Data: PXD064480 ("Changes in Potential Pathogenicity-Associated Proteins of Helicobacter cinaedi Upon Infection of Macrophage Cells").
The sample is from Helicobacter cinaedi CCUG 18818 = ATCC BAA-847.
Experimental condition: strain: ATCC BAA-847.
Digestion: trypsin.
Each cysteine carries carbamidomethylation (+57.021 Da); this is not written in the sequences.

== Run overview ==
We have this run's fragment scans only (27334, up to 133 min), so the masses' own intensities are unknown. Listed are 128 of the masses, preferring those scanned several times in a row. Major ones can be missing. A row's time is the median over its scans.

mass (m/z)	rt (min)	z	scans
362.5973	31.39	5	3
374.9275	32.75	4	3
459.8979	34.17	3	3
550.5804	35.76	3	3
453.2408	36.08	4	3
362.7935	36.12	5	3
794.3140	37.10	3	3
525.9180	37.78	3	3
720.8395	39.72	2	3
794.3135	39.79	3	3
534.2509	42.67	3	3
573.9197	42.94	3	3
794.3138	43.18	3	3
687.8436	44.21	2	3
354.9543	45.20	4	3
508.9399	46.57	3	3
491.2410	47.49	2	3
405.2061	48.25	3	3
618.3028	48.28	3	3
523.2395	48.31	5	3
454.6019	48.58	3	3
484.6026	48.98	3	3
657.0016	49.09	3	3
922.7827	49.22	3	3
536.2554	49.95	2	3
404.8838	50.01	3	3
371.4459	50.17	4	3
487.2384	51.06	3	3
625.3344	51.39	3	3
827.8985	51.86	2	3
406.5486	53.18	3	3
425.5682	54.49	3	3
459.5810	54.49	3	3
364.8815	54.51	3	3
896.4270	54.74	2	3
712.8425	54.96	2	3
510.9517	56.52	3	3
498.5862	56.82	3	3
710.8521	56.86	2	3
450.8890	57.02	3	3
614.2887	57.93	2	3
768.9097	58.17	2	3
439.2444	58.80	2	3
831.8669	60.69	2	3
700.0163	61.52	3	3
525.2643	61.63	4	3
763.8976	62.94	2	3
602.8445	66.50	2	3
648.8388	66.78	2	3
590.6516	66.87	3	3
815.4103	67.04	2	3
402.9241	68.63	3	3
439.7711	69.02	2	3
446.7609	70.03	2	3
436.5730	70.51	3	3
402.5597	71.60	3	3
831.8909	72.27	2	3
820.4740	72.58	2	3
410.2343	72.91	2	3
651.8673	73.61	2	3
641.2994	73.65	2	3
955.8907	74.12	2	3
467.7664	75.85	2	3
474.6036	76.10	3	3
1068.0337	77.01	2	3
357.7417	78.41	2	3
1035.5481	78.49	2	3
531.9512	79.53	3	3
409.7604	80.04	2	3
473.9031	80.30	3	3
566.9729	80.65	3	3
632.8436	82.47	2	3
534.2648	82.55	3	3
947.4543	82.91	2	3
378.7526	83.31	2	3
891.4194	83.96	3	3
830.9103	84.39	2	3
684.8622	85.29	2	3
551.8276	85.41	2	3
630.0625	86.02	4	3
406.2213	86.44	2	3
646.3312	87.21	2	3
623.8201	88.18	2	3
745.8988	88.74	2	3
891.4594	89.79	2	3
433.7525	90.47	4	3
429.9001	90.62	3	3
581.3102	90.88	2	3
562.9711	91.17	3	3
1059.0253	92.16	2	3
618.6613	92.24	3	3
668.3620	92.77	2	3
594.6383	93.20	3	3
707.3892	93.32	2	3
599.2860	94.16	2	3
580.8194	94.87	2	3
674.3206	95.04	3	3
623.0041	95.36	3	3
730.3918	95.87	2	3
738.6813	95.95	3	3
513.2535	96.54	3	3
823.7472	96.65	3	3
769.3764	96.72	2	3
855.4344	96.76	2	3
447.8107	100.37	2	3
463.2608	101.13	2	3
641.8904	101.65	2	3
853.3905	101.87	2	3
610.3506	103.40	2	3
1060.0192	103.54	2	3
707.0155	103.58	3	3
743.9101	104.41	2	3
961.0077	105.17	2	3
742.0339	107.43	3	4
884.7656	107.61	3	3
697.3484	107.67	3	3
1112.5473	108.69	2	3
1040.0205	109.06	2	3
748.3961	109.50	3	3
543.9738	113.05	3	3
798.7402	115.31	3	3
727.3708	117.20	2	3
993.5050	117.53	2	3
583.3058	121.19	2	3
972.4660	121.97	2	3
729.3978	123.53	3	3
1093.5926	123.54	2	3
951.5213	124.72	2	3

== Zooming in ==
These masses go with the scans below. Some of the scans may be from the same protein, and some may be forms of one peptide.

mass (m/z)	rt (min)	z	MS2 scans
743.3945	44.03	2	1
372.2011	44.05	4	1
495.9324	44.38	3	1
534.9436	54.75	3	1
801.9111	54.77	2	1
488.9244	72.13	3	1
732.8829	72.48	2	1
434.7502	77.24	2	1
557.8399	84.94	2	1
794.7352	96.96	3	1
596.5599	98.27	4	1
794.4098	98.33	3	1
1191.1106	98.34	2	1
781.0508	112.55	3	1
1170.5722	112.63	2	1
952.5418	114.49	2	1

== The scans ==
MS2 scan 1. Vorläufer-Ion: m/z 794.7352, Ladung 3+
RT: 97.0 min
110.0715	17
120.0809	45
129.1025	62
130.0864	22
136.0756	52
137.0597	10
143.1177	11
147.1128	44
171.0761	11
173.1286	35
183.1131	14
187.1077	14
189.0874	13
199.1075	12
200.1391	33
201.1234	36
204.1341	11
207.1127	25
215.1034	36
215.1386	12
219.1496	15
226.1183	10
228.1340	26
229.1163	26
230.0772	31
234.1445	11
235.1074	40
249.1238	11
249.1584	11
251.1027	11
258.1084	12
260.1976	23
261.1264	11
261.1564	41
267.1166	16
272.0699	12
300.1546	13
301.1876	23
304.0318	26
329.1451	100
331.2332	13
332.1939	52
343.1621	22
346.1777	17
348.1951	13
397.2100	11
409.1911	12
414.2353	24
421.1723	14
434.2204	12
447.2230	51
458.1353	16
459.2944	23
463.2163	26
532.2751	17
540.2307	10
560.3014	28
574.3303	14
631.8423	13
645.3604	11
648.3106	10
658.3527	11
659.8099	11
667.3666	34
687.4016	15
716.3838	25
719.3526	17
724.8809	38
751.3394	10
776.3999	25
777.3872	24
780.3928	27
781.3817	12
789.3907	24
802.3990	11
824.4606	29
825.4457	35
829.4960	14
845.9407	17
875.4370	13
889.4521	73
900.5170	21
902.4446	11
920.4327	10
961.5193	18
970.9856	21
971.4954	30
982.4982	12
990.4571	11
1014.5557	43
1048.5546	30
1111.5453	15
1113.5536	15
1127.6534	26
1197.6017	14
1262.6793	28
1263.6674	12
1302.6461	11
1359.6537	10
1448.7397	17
Interpreted peaks:
147.1128,y1
260.1976,y2
331.2332,y3
459.2944,y4
574.3303,y5
687.4016,y6
824.4606,y7
961.5193,y8
1048.5546,y9
1262.6793,y11
631.8423,y11++
667.3666,y12++
1448.7397,y13
724.8809,y13++
789.3907,y14++
845.9407,y15++
889.4521,y16++
970.9856,y17++
215.1034,b2
329.1451,b3
129.1025,y1-H2O
130.0864,y1-NH3
658.3527,y12-H2O++
780.3928,y14-H2O++
187.1077,a2
343.1621,DNL internal
110.0715,imm. H
136.0756,imm. Y
971.4954,y17++ iso1
Proposed peptide: VDNLYSIEN(+0.98)ATLSHHLDQALK (0.99)

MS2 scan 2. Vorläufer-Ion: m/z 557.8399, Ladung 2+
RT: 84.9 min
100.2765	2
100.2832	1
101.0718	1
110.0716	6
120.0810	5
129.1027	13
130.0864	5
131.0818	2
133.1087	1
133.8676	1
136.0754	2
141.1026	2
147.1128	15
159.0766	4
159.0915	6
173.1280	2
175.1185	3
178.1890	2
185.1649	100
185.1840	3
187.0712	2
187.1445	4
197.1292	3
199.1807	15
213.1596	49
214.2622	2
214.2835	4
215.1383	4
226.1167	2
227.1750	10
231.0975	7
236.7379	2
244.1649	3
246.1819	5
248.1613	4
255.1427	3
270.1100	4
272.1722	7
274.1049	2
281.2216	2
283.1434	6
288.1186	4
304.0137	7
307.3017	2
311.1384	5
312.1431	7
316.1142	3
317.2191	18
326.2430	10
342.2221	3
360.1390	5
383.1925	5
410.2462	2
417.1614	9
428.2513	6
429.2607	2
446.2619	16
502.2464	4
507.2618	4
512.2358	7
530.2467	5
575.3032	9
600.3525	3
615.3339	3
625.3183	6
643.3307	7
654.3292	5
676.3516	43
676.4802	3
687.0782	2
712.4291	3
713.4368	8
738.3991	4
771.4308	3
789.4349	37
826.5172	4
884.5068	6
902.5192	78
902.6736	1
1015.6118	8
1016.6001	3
Interpreted peaks:
147.1128,y1
317.2191,y3
446.2619,y4
575.3032,y5
676.3516,y6
789.4349,y7
902.5192,y8
1015.6118,y9
213.1596,b2
326.2430,b3
129.1027,y1-H2O
130.0864,y1-NH3
428.2513,y4-H2O
771.4308,y7-H2O
884.5068,y8-H2O
185.1649,a2
159.0766,EG-CO internal
187.0712,EG internal
187.1445,LT-CO internal
197.1292,LT-H2O internal
199.1807,IL-CO internal
215.1383,LT internal
227.1750,IL internal
231.0975,TE internal
316.1142,EEG internal
360.1390,TEE internal
417.1614,TEEG internal
Proposed peptide: VILLTEEGIK (0.99)

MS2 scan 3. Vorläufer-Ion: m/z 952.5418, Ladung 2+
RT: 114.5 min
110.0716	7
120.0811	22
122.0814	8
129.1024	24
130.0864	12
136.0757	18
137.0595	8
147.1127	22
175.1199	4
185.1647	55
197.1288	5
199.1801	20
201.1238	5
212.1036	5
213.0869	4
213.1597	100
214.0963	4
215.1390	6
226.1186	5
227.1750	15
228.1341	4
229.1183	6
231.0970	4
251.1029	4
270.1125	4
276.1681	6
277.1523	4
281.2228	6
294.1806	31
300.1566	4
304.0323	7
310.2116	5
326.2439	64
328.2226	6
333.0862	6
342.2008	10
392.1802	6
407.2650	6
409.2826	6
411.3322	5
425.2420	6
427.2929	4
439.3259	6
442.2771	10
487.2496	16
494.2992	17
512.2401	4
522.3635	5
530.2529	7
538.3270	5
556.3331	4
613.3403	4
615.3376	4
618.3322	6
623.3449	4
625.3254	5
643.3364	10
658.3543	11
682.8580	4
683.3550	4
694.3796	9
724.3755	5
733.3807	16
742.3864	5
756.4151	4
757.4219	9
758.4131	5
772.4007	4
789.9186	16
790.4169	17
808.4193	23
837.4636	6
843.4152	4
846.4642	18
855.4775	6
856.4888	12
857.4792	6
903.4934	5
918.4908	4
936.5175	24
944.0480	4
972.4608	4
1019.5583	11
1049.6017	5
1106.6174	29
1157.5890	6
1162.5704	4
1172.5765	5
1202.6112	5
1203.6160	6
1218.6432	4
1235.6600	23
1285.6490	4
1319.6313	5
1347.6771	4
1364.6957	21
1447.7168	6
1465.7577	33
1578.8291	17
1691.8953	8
Relative to scan 2, the neutral mass is about 789.40 Da heavier. Shared peaks include scan 2's b2, b3 and y1. Moved by the same mass: scan 2's y3 to 1106.6174 (y10 here), y4 to 1235.6600 (y11 here), y5 to 1364.6957 (y12 here), y6 to 1465.7577 (y13 here), y7 to 1578.8291 (y14 here).
Interpreted peaks:
147.1127,y1
294.1806,y2
407.2650,y3
494.2992,y4
623.3449,y5
694.3796,y6
808.4193,y7
936.5175,y8
1049.6017,y9
1106.6174,y10
1235.6600,y11
618.3322,y11++
1364.6957,y12
682.8580,y12++
1465.7577,y13
733.3807,y13++
1578.8291,y14
789.9186,y14++
1691.8953,y15
846.4642,y15++
213.1597,b2
326.2439,b3
439.3259,b4
855.4775,b8
129.1024,y1-H2O
130.0864,y1-NH3
276.1681,y2-H2O
277.1523,y2-NH3
790.4169,y7-H2O
918.4908,y8-H2O
1218.6432,y11-NH3
1347.6771,y12-NH3
1447.7168,y13-H2O
724.3755,y13-H2O++
522.3635,b5-H2O
837.4636,b8-H2O
185.1647,a2
411.3322,a4
197.1288,LT-H2O internal
199.1801,IL-CO internal
201.1238,SL internal
213.0869,TE-H2O internal
215.1390,LT internal
227.1750,IL internal
231.0970,TE internal
300.1566,EGI internal
310.2116,LLT-H2O internal
328.2226,LLT internal
120.0811,imm. F
683.3550,y12++ iso1
Proposed peptide: VILLTEEGIKNAESLFK (0.99)

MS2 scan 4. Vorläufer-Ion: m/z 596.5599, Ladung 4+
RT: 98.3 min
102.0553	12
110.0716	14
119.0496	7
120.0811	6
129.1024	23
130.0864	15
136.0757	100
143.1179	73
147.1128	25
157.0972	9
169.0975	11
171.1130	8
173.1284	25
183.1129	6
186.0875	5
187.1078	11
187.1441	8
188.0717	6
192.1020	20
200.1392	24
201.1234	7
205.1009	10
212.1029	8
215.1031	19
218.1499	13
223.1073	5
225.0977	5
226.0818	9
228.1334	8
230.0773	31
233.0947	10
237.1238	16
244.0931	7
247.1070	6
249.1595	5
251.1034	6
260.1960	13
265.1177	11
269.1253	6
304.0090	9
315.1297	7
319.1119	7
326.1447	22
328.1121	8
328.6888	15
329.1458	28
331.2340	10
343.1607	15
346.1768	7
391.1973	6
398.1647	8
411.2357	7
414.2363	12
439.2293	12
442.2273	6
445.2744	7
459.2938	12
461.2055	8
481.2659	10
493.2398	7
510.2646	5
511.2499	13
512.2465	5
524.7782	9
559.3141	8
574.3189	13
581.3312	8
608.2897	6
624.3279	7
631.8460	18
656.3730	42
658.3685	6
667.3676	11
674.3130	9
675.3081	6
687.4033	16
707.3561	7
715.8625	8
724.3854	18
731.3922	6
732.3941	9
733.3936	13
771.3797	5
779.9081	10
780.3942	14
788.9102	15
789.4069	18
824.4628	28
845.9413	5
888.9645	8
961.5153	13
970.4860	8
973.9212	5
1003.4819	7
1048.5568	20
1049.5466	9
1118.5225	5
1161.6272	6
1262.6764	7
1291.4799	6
Interpreted peaks:
147.1128,y1
260.1960,y2
331.2340,y3
459.2938,y4
574.3189,y5
687.4033,y6
824.4628,y7
961.5153,y8
481.2659,y8++
1048.5568,y9
524.7782,y9++
1161.6272,y10
581.3312,y10++
1262.6764,y11
631.8460,y11++
667.3676,y12++
724.3854,y13++
788.9102,y14++
888.9645,y16++
970.4860,y17++
215.1031,b2
329.1458,b3
442.2273,b4
129.1024,y1-H2O
130.0864,y1-NH3
658.3685,y12-H2O++
715.8625,y13-NH3++
779.9081,y14-H2O++
780.3942,y14-NH3++
674.3130,b6-H2O
675.3081,b6-NH3
187.1078,a2
414.2363,a4
173.1284,SI-CO internal
183.1129,SI-H2O internal
186.0875,NA internal
200.1392,NL-CO internal
201.1234,SI internal
223.1073,YS-CO internal
225.0977,SH internal
226.0818,EN-H2O internal
228.1334,NL internal
230.0773,DN internal
244.0931,EN internal
251.1034,YS internal
315.1297,ENA internal
343.1607,DNL internal
391.1973,NLY internal
439.2293,TLSH internal
102.0553,imm. E
110.0716,imm. H
136.0757,imm. Y
789.4069,y14++ iso1
Proposed peptide: VDNLYSIENATLSHHLDQALK at M+2 (0.99)

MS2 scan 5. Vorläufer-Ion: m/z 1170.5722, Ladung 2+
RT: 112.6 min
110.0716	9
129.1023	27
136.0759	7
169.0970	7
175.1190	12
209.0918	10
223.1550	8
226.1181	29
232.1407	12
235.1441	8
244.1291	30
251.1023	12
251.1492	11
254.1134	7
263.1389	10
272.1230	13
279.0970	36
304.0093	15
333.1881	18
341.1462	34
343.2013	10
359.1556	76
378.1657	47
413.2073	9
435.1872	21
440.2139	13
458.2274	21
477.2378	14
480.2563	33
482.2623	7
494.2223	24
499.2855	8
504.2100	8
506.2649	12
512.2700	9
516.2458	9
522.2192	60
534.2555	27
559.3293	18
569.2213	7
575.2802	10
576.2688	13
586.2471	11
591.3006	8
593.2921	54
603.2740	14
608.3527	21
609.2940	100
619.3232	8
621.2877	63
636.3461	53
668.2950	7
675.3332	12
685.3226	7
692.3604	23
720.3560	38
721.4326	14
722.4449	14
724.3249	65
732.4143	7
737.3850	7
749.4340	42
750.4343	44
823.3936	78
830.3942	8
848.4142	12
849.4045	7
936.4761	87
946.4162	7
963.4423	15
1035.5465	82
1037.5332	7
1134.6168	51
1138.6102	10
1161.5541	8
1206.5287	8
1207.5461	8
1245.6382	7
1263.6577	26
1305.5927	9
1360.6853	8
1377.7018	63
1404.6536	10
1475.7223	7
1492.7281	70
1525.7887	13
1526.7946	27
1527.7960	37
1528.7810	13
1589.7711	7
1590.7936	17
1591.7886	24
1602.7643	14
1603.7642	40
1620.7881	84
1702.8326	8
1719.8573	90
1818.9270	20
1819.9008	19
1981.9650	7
Interpreted peaks:
175.1190,y1
232.1407,y2
333.1881,y3
480.2563,y4
609.2940,y5
724.3249,y6
823.3936,y7
936.4761,y8
1035.5465,y9
1134.6168,y10
1263.6577,y11
1377.7018,y12
1492.7281,y13
1620.7881,y14
1719.8573,y15
1818.9270,y16
244.1291,b2
359.1556,b3
522.2192,b4
621.2877,b5
720.3560,b6
848.4142,b7
963.4423,b8
1206.5287,b10
1305.5927,b11
1404.6536,b12
1245.6382,y11-H2O
1360.6853,y12-NH3
1602.7643,y14-H2O
1603.7642,y14-NH3
1702.8326,y15-NH3
226.1181,b2-H2O
341.1462,b3-H2O
504.2100,b4-H2O
603.2740,b5-H2O
946.4162,b8-NH3
494.2223,a4
593.2921,a5
692.3604,a6
235.1441,YV-CO internal
251.1023,DY-CO internal
263.1389,YV internal
279.0970,DY internal
378.1657,DYV internal
435.1872,EFTG internal
477.2378,DYVV internal
136.0759,imm. Y
Proposed peptide: DKDYVVQDNEVVIVDEFTGR (0.99)

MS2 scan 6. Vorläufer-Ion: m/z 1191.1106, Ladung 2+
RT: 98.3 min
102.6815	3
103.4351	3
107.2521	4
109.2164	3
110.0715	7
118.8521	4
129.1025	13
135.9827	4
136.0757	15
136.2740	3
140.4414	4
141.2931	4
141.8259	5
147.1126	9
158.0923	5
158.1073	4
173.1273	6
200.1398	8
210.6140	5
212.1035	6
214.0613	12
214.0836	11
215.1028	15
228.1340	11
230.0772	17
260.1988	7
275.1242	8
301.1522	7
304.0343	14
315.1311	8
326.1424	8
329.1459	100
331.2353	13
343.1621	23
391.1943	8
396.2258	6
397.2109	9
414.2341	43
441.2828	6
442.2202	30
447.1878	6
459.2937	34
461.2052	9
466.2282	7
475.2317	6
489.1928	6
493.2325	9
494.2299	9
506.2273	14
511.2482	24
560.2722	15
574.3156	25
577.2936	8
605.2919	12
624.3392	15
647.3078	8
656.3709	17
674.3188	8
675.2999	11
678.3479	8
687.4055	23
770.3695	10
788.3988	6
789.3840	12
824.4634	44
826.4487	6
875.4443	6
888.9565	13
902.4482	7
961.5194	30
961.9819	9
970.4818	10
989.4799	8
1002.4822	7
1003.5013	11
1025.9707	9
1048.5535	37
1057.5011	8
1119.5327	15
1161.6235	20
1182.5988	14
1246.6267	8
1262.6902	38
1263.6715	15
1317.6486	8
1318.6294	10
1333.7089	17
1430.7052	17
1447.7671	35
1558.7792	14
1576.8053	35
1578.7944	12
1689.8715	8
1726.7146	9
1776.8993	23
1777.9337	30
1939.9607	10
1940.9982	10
Relative to scan 1, the neutral mass is about 0.98 Da lighter. Shared peaks include scan 1's y2, y3, y4, y6, y7, y8, y9 and y11. Moved by the same mass, divided by the ion's charge: that scan's y13 to 1447.7671, y16++ to 888.9565, y17++ to 970.4818.
Interpreted peaks:
147.1126,y1
260.1988,y2
331.2353,y3
459.2937,y4
574.3156,y5
687.4055,y6
824.4634,y7
961.5194,y8
1048.5535,y9
1161.6235,y10
1262.6902,y11
1333.7089,y12
1447.7671,y13
1576.8053,y14
1689.8715,y15
1776.8993,y16
888.9565,y16++
1939.9607,y17
970.4818,y17++
215.1028,b2
329.1459,b3
605.2919,b5
1119.5327,b10
961.9819,b17++
129.1025,y1-H2O
441.2828,y4-H2O
1558.7792,y14-H2O
674.3188,b6-H2O
675.2999,b6-NH3
770.3695,b14-H2O++
301.1522,a3
577.2936,a5
1182.5988,precursor-NH3++
200.1398,NL-CO internal
228.1340,NL internal
230.0772,DN internal
275.1242,HH internal
315.1311,ENA internal
343.1621,DNL internal
391.1943,NLY internal
493.2325,YSIE internal
506.2273,DNLY internal
110.0715,imm. H
136.0757,imm. Y
Proposed peptide: VDNLYSIENATLSHHLDQALK (0.99)

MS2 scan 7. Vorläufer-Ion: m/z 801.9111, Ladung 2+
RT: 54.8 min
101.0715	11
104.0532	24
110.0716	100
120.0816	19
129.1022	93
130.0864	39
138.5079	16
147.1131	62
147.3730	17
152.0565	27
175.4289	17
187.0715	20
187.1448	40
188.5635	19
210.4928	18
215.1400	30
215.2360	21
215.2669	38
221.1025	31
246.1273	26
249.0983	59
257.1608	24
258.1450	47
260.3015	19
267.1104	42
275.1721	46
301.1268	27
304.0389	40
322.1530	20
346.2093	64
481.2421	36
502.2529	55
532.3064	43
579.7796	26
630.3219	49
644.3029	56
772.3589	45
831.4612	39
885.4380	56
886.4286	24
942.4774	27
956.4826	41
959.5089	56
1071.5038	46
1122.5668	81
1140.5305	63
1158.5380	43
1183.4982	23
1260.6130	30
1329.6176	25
Interpreted peaks:
147.1131,y1
275.1721,y2
346.2093,y3
532.3064,y5
831.4612,y8
959.5089,y9
1122.5668,y10
630.3219,y11++
215.1400,b2
481.2421,b4
644.3029,b5
772.3589,b6
885.4380,b7
956.4826,b8
1071.5038,b9
1158.5380,b10
579.7796,b10++
129.1022,y1-H2O
130.0864,y1-NH3
257.1608,y2-H2O
258.1450,y2-NH3
942.4774,y9-NH3
1140.5305,b10-H2O
187.1448,a2
187.0715,AN(+0.98) internal
249.0983,EH-H2O internal
267.1104,EH internal
301.1268,HY internal
101.0715,imm. Q
110.0716,imm. H
Proposed peptide: TLEHYQIAN(+0.98)SVAQK (0.98)

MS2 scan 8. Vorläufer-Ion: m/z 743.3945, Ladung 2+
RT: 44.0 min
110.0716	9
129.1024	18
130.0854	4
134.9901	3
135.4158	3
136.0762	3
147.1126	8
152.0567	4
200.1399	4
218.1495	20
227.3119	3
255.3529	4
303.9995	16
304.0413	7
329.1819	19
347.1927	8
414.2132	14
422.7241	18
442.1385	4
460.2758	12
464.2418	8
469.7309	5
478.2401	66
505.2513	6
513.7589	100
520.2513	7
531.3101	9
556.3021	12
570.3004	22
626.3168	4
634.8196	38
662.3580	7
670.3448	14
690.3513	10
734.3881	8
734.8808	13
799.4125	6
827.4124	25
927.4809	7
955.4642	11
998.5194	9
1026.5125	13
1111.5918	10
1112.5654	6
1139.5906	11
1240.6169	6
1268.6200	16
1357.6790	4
Interpreted peaks:
147.1126,y1
218.1495,y2
347.1927,y3
460.2758,y4
531.3101,y5
520.2513,b4
690.3513,b6
827.4124,b7
414.2132,b7++
955.4642,b8
478.2401,b8++
1026.5125,b9
513.7589,b9++
1139.5906,b10
570.3004,b10++
1268.6200,b11
634.8196,b11++
670.3448,b12++
129.1024,y1-H2O
130.0854,y1-NH3
200.1399,y2-H2O
329.1819,y3-H2O
469.7309,b8-NH3++
505.2513,b9-NH3++
626.3168,b11-NH3++
662.3580,a6
927.4809,a8
998.5194,a9
1111.5918,a10
734.3881,precursor-H2O++
734.8808,precursor-NH3++
110.0716,imm. H
Proposed peptide: RFSEGLHQAIEAK (0.99)

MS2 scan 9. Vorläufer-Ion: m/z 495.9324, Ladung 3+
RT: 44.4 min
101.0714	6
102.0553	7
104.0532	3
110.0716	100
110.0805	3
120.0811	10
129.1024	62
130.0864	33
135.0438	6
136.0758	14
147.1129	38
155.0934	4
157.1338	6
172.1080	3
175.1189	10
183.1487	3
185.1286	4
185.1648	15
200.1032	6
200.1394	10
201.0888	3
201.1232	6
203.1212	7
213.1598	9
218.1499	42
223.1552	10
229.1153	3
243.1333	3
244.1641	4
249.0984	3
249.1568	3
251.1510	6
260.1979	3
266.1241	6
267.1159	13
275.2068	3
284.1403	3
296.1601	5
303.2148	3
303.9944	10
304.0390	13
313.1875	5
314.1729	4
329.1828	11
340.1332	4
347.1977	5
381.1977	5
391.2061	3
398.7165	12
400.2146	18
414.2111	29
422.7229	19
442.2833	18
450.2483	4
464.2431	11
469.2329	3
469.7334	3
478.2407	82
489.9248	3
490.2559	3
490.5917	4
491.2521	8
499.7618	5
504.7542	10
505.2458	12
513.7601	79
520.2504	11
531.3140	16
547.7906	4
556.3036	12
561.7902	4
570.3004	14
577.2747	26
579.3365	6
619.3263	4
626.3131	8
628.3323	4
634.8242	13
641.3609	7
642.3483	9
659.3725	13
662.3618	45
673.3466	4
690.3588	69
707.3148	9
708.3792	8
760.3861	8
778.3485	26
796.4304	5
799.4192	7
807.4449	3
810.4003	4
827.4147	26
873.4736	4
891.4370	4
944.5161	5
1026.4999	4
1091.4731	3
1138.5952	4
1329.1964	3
Same neutral mass as scan 8, at another charge and at about the same time. Recurring here: that scan's b7++, b8++, b9++, b10++, b11++, y1, y2 and y5.
Interpreted peaks:
147.1129,y1
218.1499,y2
531.3140,y5
659.3725,y6
796.4304,y7
398.7165,y7++
391.2061,b3
520.2504,b4
577.2747,b5
690.3588,b6
827.4147,b7
414.2111,b7++
478.2407,b8++
513.7601,b9++
570.3004,b10++
634.8242,b11++
129.1024,y1-H2O
130.0864,y1-NH3
200.1394,y2-H2O
201.1232,y2-NH3
329.1828,y3-H2O
641.3609,y6-H2O
642.3483,y6-NH3
469.2329,b8-H2O++
469.7334,b8-NH3++
504.7542,b9-H2O++
505.2458,b9-NH3++
561.7902,b10-NH3++
626.3131,b11-NH3++
662.3618,a6
799.4192,a7
489.9248,precursor-H2O+++
490.2559,precursor-NH3+++
157.1338,AI-CO internal
172.1080,QA-CO internal
185.1286,AI internal
200.1032,QA internal
201.0888,EA internal
223.1552,LH-CO internal
243.1333,IE internal
251.1510,LH internal
266.1241,HQ internal
296.1601,AIE-H2O internal
313.1875,QAI internal
314.1729,AIE internal
450.2483,LHQA internal
101.0714,imm. Q
102.0553,imm. E
110.0716,imm. H
120.0811,imm. F
490.5917,precursor-NH3+++ iso1
Proposed peptide: RFSEGLHQAIEAK (0.99)

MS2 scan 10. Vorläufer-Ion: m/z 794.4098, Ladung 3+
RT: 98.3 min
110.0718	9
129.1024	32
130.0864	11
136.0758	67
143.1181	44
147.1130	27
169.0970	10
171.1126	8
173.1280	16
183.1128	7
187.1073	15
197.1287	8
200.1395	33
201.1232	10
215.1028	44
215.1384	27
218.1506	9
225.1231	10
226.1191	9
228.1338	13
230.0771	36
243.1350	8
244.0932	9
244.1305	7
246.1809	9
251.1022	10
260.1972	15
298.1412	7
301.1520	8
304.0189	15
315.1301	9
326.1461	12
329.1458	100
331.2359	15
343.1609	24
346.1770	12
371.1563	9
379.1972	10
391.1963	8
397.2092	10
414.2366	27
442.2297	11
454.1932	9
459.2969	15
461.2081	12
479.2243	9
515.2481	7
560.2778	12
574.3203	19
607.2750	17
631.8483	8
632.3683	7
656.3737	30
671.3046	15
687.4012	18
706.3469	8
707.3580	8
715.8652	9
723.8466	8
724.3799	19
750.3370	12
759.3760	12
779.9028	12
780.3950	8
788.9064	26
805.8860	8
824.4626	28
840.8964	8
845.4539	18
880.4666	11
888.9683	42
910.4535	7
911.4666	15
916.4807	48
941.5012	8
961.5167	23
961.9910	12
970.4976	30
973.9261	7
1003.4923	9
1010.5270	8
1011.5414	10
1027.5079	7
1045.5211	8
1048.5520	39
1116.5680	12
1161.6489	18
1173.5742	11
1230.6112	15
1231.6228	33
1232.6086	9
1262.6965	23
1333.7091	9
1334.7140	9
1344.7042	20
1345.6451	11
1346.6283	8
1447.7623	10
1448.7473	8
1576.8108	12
The same neutral mass as scan 6, at another charge and at about the same time. The peaks in common include scan 6's y9, y10, y11, y12, y13, y14, y16++ and y17++.
Interpreted peaks:
147.1130,y1
260.1972,y2
331.2359,y3
459.2969,y4
574.3203,y5
687.4012,y6
824.4626,y7
961.5167,y8
1048.5520,y9
1161.6489,y10
1262.6965,y11
631.8483,y11++
1333.7091,y12
1447.7623,y13
724.3799,y13++
1576.8108,y14
788.9064,y14++
845.4539,y15++
888.9683,y16++
970.4976,y17++
215.1028,b2
329.1458,b3
442.2297,b4
129.1024,y1-H2O
130.0864,y1-NH3
715.8652,y13-NH3++
779.9028,y14-H2O++
780.3950,y14-NH3++
880.4666,y16-NH3++
961.9910,y17-NH3++
187.1073,a2
301.1520,a3
414.2366,a4
173.1280,SI-CO internal
183.1128,SI-H2O internal
197.1287,TL-H2O internal
200.1395,NL-CO internal
201.1232,SI internal
215.1384,TL internal
225.1231,IE-H2O internal
228.1338,NL internal
230.0771,DN internal
243.1350,IE internal
244.0932,EN internal
251.1022,YS internal
315.1301,ENA internal
343.1609,DNL internal
391.1963,NLY internal
110.0718,imm. H
136.0758,imm. Y
1334.7140,y12 iso1
Proposed peptide: VDNLYSIENATLSHHLDQALK (0.99)

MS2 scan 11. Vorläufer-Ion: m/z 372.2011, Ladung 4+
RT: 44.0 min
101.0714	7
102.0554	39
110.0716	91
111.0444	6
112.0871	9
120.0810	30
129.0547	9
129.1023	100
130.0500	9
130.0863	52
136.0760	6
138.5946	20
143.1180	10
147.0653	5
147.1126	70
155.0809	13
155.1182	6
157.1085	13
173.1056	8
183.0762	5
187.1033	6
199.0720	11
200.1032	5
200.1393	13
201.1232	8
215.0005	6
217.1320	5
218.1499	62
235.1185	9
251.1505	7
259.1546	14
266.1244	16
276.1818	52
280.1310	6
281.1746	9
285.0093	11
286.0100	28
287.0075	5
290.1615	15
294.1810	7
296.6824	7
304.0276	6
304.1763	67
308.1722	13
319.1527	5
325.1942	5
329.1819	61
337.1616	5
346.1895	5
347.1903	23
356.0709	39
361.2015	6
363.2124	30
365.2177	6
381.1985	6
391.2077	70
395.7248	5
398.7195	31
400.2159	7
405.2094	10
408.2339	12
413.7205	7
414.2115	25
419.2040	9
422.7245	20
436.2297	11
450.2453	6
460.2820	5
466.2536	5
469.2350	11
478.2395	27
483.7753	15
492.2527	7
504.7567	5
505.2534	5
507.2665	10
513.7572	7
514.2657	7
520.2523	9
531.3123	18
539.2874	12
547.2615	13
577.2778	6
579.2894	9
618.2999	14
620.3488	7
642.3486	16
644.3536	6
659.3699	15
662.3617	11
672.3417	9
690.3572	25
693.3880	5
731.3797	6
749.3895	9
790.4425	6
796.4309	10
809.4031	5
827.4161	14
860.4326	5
Same neutral mass as scan 9, at another charge and at about the same time. Shared peaks include scan 9's b8++, b9++, y1, y2, y5, y6, y7 and y7++.
Interpreted peaks:
147.1126,y1
218.1499,y2
347.1903,y3
460.2820,y4
531.3123,y5
659.3699,y6
796.4309,y7
398.7195,y7++
483.7753,y9++
304.1763,b2
391.2077,b3
520.2523,b4
577.2778,b5
690.3572,b6
827.4161,b7
414.2115,b7++
478.2395,b8++
513.7572,b9++
129.1023,y1-H2O
130.0863,y1-NH3
200.1393,y2-H2O
201.1232,y2-NH3
329.1819,y3-H2O
642.3486,y6-NH3
539.2874,y10-H2O++
187.1033,b3-H2O++
280.1310,b5-H2O++
672.3417,b6-H2O
809.4031,b7-H2O
405.2094,b7-H2O++
469.2350,b8-H2O++
504.7567,b9-H2O++
505.2534,b9-NH3++
276.1818,a2
363.2124,a3
492.2527,a4
662.3617,a6
200.1032,QA internal
251.1505,LH internal
266.1244,HQ internal
308.1722,GLH internal
337.1616,HQA internal
436.2297,GLHQ internal
450.2453,LHQA internal
101.0714,imm. Q
102.0554,imm. E
110.0716,imm. H
112.0871,imm. R-NH3
120.0810,imm. F
Proposed peptide: RFSEGLHQAIEAK (0.99)

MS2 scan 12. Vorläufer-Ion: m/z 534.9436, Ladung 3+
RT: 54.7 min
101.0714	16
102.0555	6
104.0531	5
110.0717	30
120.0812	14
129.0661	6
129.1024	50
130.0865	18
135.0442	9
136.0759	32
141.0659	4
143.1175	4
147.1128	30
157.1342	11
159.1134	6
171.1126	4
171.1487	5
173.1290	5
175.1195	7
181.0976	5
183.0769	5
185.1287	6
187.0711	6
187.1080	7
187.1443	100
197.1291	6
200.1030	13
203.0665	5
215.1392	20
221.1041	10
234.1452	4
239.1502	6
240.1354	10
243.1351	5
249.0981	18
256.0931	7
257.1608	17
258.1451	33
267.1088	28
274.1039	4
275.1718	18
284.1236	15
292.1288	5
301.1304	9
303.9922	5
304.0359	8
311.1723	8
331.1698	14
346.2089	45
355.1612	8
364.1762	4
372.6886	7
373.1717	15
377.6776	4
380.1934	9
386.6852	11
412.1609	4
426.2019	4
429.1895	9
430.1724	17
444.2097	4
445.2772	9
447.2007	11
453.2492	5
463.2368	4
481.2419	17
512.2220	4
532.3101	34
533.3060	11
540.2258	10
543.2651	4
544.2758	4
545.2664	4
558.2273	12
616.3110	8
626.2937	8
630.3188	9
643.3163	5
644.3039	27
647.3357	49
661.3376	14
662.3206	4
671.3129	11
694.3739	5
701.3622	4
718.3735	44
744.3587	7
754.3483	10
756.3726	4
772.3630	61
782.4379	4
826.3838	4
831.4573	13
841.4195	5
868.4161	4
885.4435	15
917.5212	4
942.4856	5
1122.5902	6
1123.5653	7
The same neutral mass as scan 7, in a different charge state and at about the same time. The peaks in common include that scan's b7, y1, y2, y3, y5, y8, y10 and y11++.
Interpreted peaks:
147.1128,y1
275.1718,y2
346.2089,y3
445.2772,y4
532.3101,y5
647.3357,y6
718.3735,y7
831.4573,y8
1122.5902,y10
630.3188,y11++
215.1392,b2
481.2419,b4
644.3039,b5
772.3630,b6
386.6852,b6++
885.4435,b7
129.1024,y1-H2O
130.0865,y1-NH3
257.1608,y2-H2O
258.1451,y2-NH3
942.4856,y9-NH3
197.1291,b2-H2O
626.2937,b5-H2O
754.3483,b6-H2O
377.6776,b6-H2O++
868.4161,b7-NH3
187.1443,a2
453.2492,a4
616.3110,a5
143.1175,VA-CO internal
157.1342,IA-CO internal
159.1134,SV-CO internal
171.1126,VA internal
185.1287,IA internal
187.0711,AN(+0.98) internal
187.1080,SV internal
200.1030,AQ internal
203.0665,N(+0.98)S internal
243.1351,LE internal
249.0981,EH-H2O internal
256.0931,AN(+0.98)S-H2O internal
267.1088,EH internal
274.1039,AN(+0.98)S internal
292.1288,YQ internal
301.1304,HY internal
373.1717,AN(+0.98)SV internal
380.1934,LEH internal
412.1609,EHY-H2O internal
429.1895,HYQ internal
430.1724,EHY internal
558.2273,EHYQ internal
101.0714,imm. Q
102.0555,imm. E
110.0717,imm. H
136.0759,imm. Y
Proposed peptide: TLEHYQIAN(+0.98)SVAQK (0.99)

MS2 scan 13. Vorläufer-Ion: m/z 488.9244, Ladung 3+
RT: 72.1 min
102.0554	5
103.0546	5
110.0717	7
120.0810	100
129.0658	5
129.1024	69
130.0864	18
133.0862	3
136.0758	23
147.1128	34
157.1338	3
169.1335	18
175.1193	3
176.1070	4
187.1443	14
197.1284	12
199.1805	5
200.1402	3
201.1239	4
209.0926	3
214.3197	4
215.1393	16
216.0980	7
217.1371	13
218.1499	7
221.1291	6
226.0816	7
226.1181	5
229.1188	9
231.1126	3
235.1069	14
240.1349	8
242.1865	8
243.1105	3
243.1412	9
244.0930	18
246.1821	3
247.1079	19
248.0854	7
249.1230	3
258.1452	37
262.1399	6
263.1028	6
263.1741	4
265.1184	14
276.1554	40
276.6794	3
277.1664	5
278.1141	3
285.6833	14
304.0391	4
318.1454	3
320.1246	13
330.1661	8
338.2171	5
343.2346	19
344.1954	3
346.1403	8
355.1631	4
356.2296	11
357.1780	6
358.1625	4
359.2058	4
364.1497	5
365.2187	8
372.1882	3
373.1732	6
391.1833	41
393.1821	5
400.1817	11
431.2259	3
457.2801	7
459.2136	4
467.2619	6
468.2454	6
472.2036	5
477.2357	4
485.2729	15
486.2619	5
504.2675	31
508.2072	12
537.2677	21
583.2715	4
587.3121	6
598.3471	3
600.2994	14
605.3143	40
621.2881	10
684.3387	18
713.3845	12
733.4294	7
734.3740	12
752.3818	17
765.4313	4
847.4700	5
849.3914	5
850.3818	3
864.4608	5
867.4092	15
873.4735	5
Interpreted peaks:
147.1128,y1
276.1554,y2
391.1833,y3
504.2675,y4
605.3143,y5
752.3818,y6
867.4092,y7
242.1865,b2
356.2296,b3
485.2729,b4
243.1412,b4++
713.3845,b6
129.1024,y1-H2O
130.0864,y1-NH3
258.1452,y2-H2O
373.1732,y3-H2O
486.2619,y4-H2O
734.3740,y6-H2O
849.3914,y7-H2O
850.3818,y7-NH3
338.2171,b3-H2O
467.2619,b4-H2O
468.2454,b4-NH3
457.2801,a4
187.1443,TI-CO internal
197.1284,TI-H2O internal
201.1239,ID-CO internal
215.1393,TI internal
216.0980,NE-CO internal
221.1291,FT-CO internal
226.0816,NE-H2O internal
229.1188,ID internal
231.1126,FT-H2O internal
235.1069,DF-CO internal
244.0930,NE internal
249.1230,FT internal
263.1028,DF internal
330.1661,TID internal
346.1403,DFT-H2O internal
357.1780,NEI internal
358.1625,EID internal
364.1497,DFT internal
372.1882,KNE internal
472.2036,NEID internal
477.2357,IDFT internal
102.0554,imm. E
120.0810,imm. F
Proposed peptide: LKNEIDFTIDEK (0.99)

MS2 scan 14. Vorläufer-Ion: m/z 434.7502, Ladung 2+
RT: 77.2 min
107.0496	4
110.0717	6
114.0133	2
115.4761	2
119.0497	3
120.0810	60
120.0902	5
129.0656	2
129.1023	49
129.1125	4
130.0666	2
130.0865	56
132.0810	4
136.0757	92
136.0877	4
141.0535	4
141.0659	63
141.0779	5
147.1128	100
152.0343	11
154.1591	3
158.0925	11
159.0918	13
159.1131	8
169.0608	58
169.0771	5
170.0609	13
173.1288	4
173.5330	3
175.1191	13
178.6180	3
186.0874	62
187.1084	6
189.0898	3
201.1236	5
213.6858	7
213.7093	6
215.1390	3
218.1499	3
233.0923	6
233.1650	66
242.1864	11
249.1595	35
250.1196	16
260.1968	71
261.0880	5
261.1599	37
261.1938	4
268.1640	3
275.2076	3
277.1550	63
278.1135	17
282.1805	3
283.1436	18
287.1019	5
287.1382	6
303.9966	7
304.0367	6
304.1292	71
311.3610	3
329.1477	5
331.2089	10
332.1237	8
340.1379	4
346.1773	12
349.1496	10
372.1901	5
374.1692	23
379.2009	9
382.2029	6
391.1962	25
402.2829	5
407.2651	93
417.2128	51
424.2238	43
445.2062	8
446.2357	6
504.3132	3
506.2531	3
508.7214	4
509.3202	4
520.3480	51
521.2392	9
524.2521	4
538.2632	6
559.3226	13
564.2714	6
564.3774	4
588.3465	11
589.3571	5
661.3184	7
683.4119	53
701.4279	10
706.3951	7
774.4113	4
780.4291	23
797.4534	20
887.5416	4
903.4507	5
Interpreted peaks:
147.1128,y1
260.1968,y2
407.2651,y3
520.3480,y4
683.4119,y5
797.4534,y6
186.0874,b2
349.1496,b3
129.1023,y1-H2O
130.0865,y1-NH3
242.1864,y2-H2O
780.4291,y6-NH3
169.0608,b2-NH3
332.1237,b3-NH3
445.2062,b4-NH3
158.0925,a2
233.1650,LF-CO internal
249.1595,YL-CO internal
250.1196,NY-CO internal
261.1599,LF internal
277.1550,YL internal
278.1135,NY internal
391.1962,NYL internal
424.2238,YLF internal
538.2632,NYLF internal
120.0810,imm. F
136.0757,imm. Y
Proposed peptide: ANYLFIK (0.99)

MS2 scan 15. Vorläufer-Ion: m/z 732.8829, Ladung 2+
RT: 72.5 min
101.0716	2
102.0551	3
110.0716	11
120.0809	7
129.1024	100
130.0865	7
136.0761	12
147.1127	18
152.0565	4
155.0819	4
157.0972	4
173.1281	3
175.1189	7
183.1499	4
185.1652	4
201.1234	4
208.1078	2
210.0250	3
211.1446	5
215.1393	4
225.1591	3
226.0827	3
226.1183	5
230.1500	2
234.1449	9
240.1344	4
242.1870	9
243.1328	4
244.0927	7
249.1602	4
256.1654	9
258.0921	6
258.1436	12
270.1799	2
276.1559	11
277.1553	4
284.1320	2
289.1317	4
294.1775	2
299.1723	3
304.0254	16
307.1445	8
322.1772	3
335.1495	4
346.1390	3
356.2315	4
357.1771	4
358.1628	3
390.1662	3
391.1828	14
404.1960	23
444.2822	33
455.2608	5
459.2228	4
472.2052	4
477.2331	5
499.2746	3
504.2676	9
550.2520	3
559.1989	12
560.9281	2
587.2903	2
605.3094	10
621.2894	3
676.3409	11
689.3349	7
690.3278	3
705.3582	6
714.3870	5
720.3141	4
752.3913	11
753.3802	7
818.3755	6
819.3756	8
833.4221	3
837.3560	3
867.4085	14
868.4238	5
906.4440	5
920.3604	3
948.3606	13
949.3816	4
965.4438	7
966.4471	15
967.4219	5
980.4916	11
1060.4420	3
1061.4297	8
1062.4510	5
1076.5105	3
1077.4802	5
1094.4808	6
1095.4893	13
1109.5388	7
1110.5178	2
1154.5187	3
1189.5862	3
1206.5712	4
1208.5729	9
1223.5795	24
The same neutral mass as scan 13, at another charge and at about the same time. Shared peaks include scan 13's b3, y1, y2, y3, y4, y5, y6 and y7.
Interpreted peaks:
147.1127,y1
276.1559,y2
391.1828,y3
504.2676,y4
605.3094,y5
752.3913,y6
867.4085,y7
980.4916,y8
1109.5388,y9
1223.5795,y10
676.3409,y11++
242.1870,b2
356.2315,b3
129.1024,y1-H2O
130.0865,y1-NH3
258.1436,y2-H2O
225.1591,b2-NH3
357.1771,NEI internal
358.1628,EID internal
472.2052,NEID internal
477.2331,IDFT internal
102.0551,imm. E
120.0809,imm. F
Proposed peptide: LKNEIDFTIDEK (0.99)

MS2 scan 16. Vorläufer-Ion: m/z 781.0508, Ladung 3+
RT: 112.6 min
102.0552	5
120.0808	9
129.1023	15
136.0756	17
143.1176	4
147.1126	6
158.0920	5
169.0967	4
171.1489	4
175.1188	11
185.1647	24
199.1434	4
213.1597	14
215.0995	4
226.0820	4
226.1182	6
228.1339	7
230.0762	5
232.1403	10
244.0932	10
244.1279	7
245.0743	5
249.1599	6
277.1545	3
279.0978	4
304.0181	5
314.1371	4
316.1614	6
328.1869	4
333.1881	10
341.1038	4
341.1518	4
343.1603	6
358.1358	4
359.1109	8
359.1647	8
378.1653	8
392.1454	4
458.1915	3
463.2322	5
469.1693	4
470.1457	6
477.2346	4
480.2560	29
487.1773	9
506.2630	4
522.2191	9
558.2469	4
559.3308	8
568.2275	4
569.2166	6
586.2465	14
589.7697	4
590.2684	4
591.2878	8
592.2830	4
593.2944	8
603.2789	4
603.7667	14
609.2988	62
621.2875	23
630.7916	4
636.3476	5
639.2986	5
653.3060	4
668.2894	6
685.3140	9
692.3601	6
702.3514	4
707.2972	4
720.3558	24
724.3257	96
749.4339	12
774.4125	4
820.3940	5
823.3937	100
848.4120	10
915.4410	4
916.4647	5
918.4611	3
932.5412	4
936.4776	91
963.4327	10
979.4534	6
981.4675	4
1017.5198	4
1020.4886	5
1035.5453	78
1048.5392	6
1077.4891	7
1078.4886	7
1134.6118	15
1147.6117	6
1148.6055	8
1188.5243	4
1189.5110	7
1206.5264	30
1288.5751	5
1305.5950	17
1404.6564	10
Interpreted peaks:
175.1188,y1
232.1403,y2
333.1881,y3
480.2560,y4
609.2988,y5
724.3257,y6
823.3937,y7
936.4776,y8
1035.5453,y9
1134.6118,y10
244.1279,b2
522.2191,b4
621.2875,b5
720.3558,b6
848.4120,b7
963.4327,b8
1077.4891,b9
1206.5264,b10
603.7667,b10++
1305.5950,b11
653.3060,b11++
1404.6564,b12
158.0920,y1-NH3
316.1614,y3-NH3
463.2322,y4-NH3
591.2878,y5-H2O
707.2972,y6-NH3
918.4611,y8-H2O
226.1182,b2-H2O
603.2789,b5-H2O
702.3514,b6-H2O
1188.5243,b10-H2O
1288.5751,b11-NH3
593.2944,a5
692.3601,a6
171.1489,VV-CO internal
185.1647,VI-CO internal
199.1434,VV internal
213.1597,VI internal
228.1339,VQ internal
230.0762,DN internal
244.0932,QD internal
245.0743,DE internal
279.0978,DY internal
328.1869,EVV internal
343.1603,VQD internal
358.1358,QDN internal
378.1653,DYV internal
392.1454,DEF internal
458.1915,DNEV internal
477.2346,DYVV internal
487.1773,QDNE internal
506.2630,KDYV internal
102.0552,imm. E
120.0808,imm. F
136.0756,imm. Y
1078.4886,b9 iso1
Proposed peptide: DKDYVVQDNEVVIVDEFTGR at M+1 (0.98)

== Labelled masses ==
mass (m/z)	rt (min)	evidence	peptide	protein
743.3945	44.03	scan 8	RFSEGLHQAIEAK	secA
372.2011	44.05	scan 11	RFSEGLHQAIEAK	secA
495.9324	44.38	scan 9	RFSEGLHQAIEAK	secA
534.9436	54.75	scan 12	TLEHYQIAN(+0.98)SVAQK	secA
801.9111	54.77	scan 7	TLEHYQIAN(+0.98)SVAQK	secA
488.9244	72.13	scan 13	LKNEIDFTIDEK	secA
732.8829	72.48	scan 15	LKNEIDFTIDEK	secA
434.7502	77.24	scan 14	ANYLFIK	secA
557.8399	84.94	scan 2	VILLTEEGIK	secA
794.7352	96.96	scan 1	VDNLYSIEN(+0.98)ATLSHHLDQALK	secA
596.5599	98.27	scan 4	VDNLYSIENATLSHHLDQALK at M+2	secA
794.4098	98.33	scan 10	VDNLYSIENATLSHHLDQALK	secA
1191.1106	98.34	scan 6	VDNLYSIENATLSHHLDQALK	secA
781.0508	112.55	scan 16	DKDYVVQDNEVVIVDEFTGR at M+1	secA
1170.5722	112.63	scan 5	DKDYVVQDNEVVIVDEFTGR	secA
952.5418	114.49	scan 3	VILLTEEGIKNAESLFK	secA

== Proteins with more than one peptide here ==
- Scans 1, 2, 3, 4, 5, 6, 7, 8, 9, 10, 11, 12, 13, 14, 15 and 16: 8 peptides of Protein translocase subunit SecA (secA, A0AAI8MM41). These scans cover residues 234-259, 262-326 and 332-344 of its 851 residues.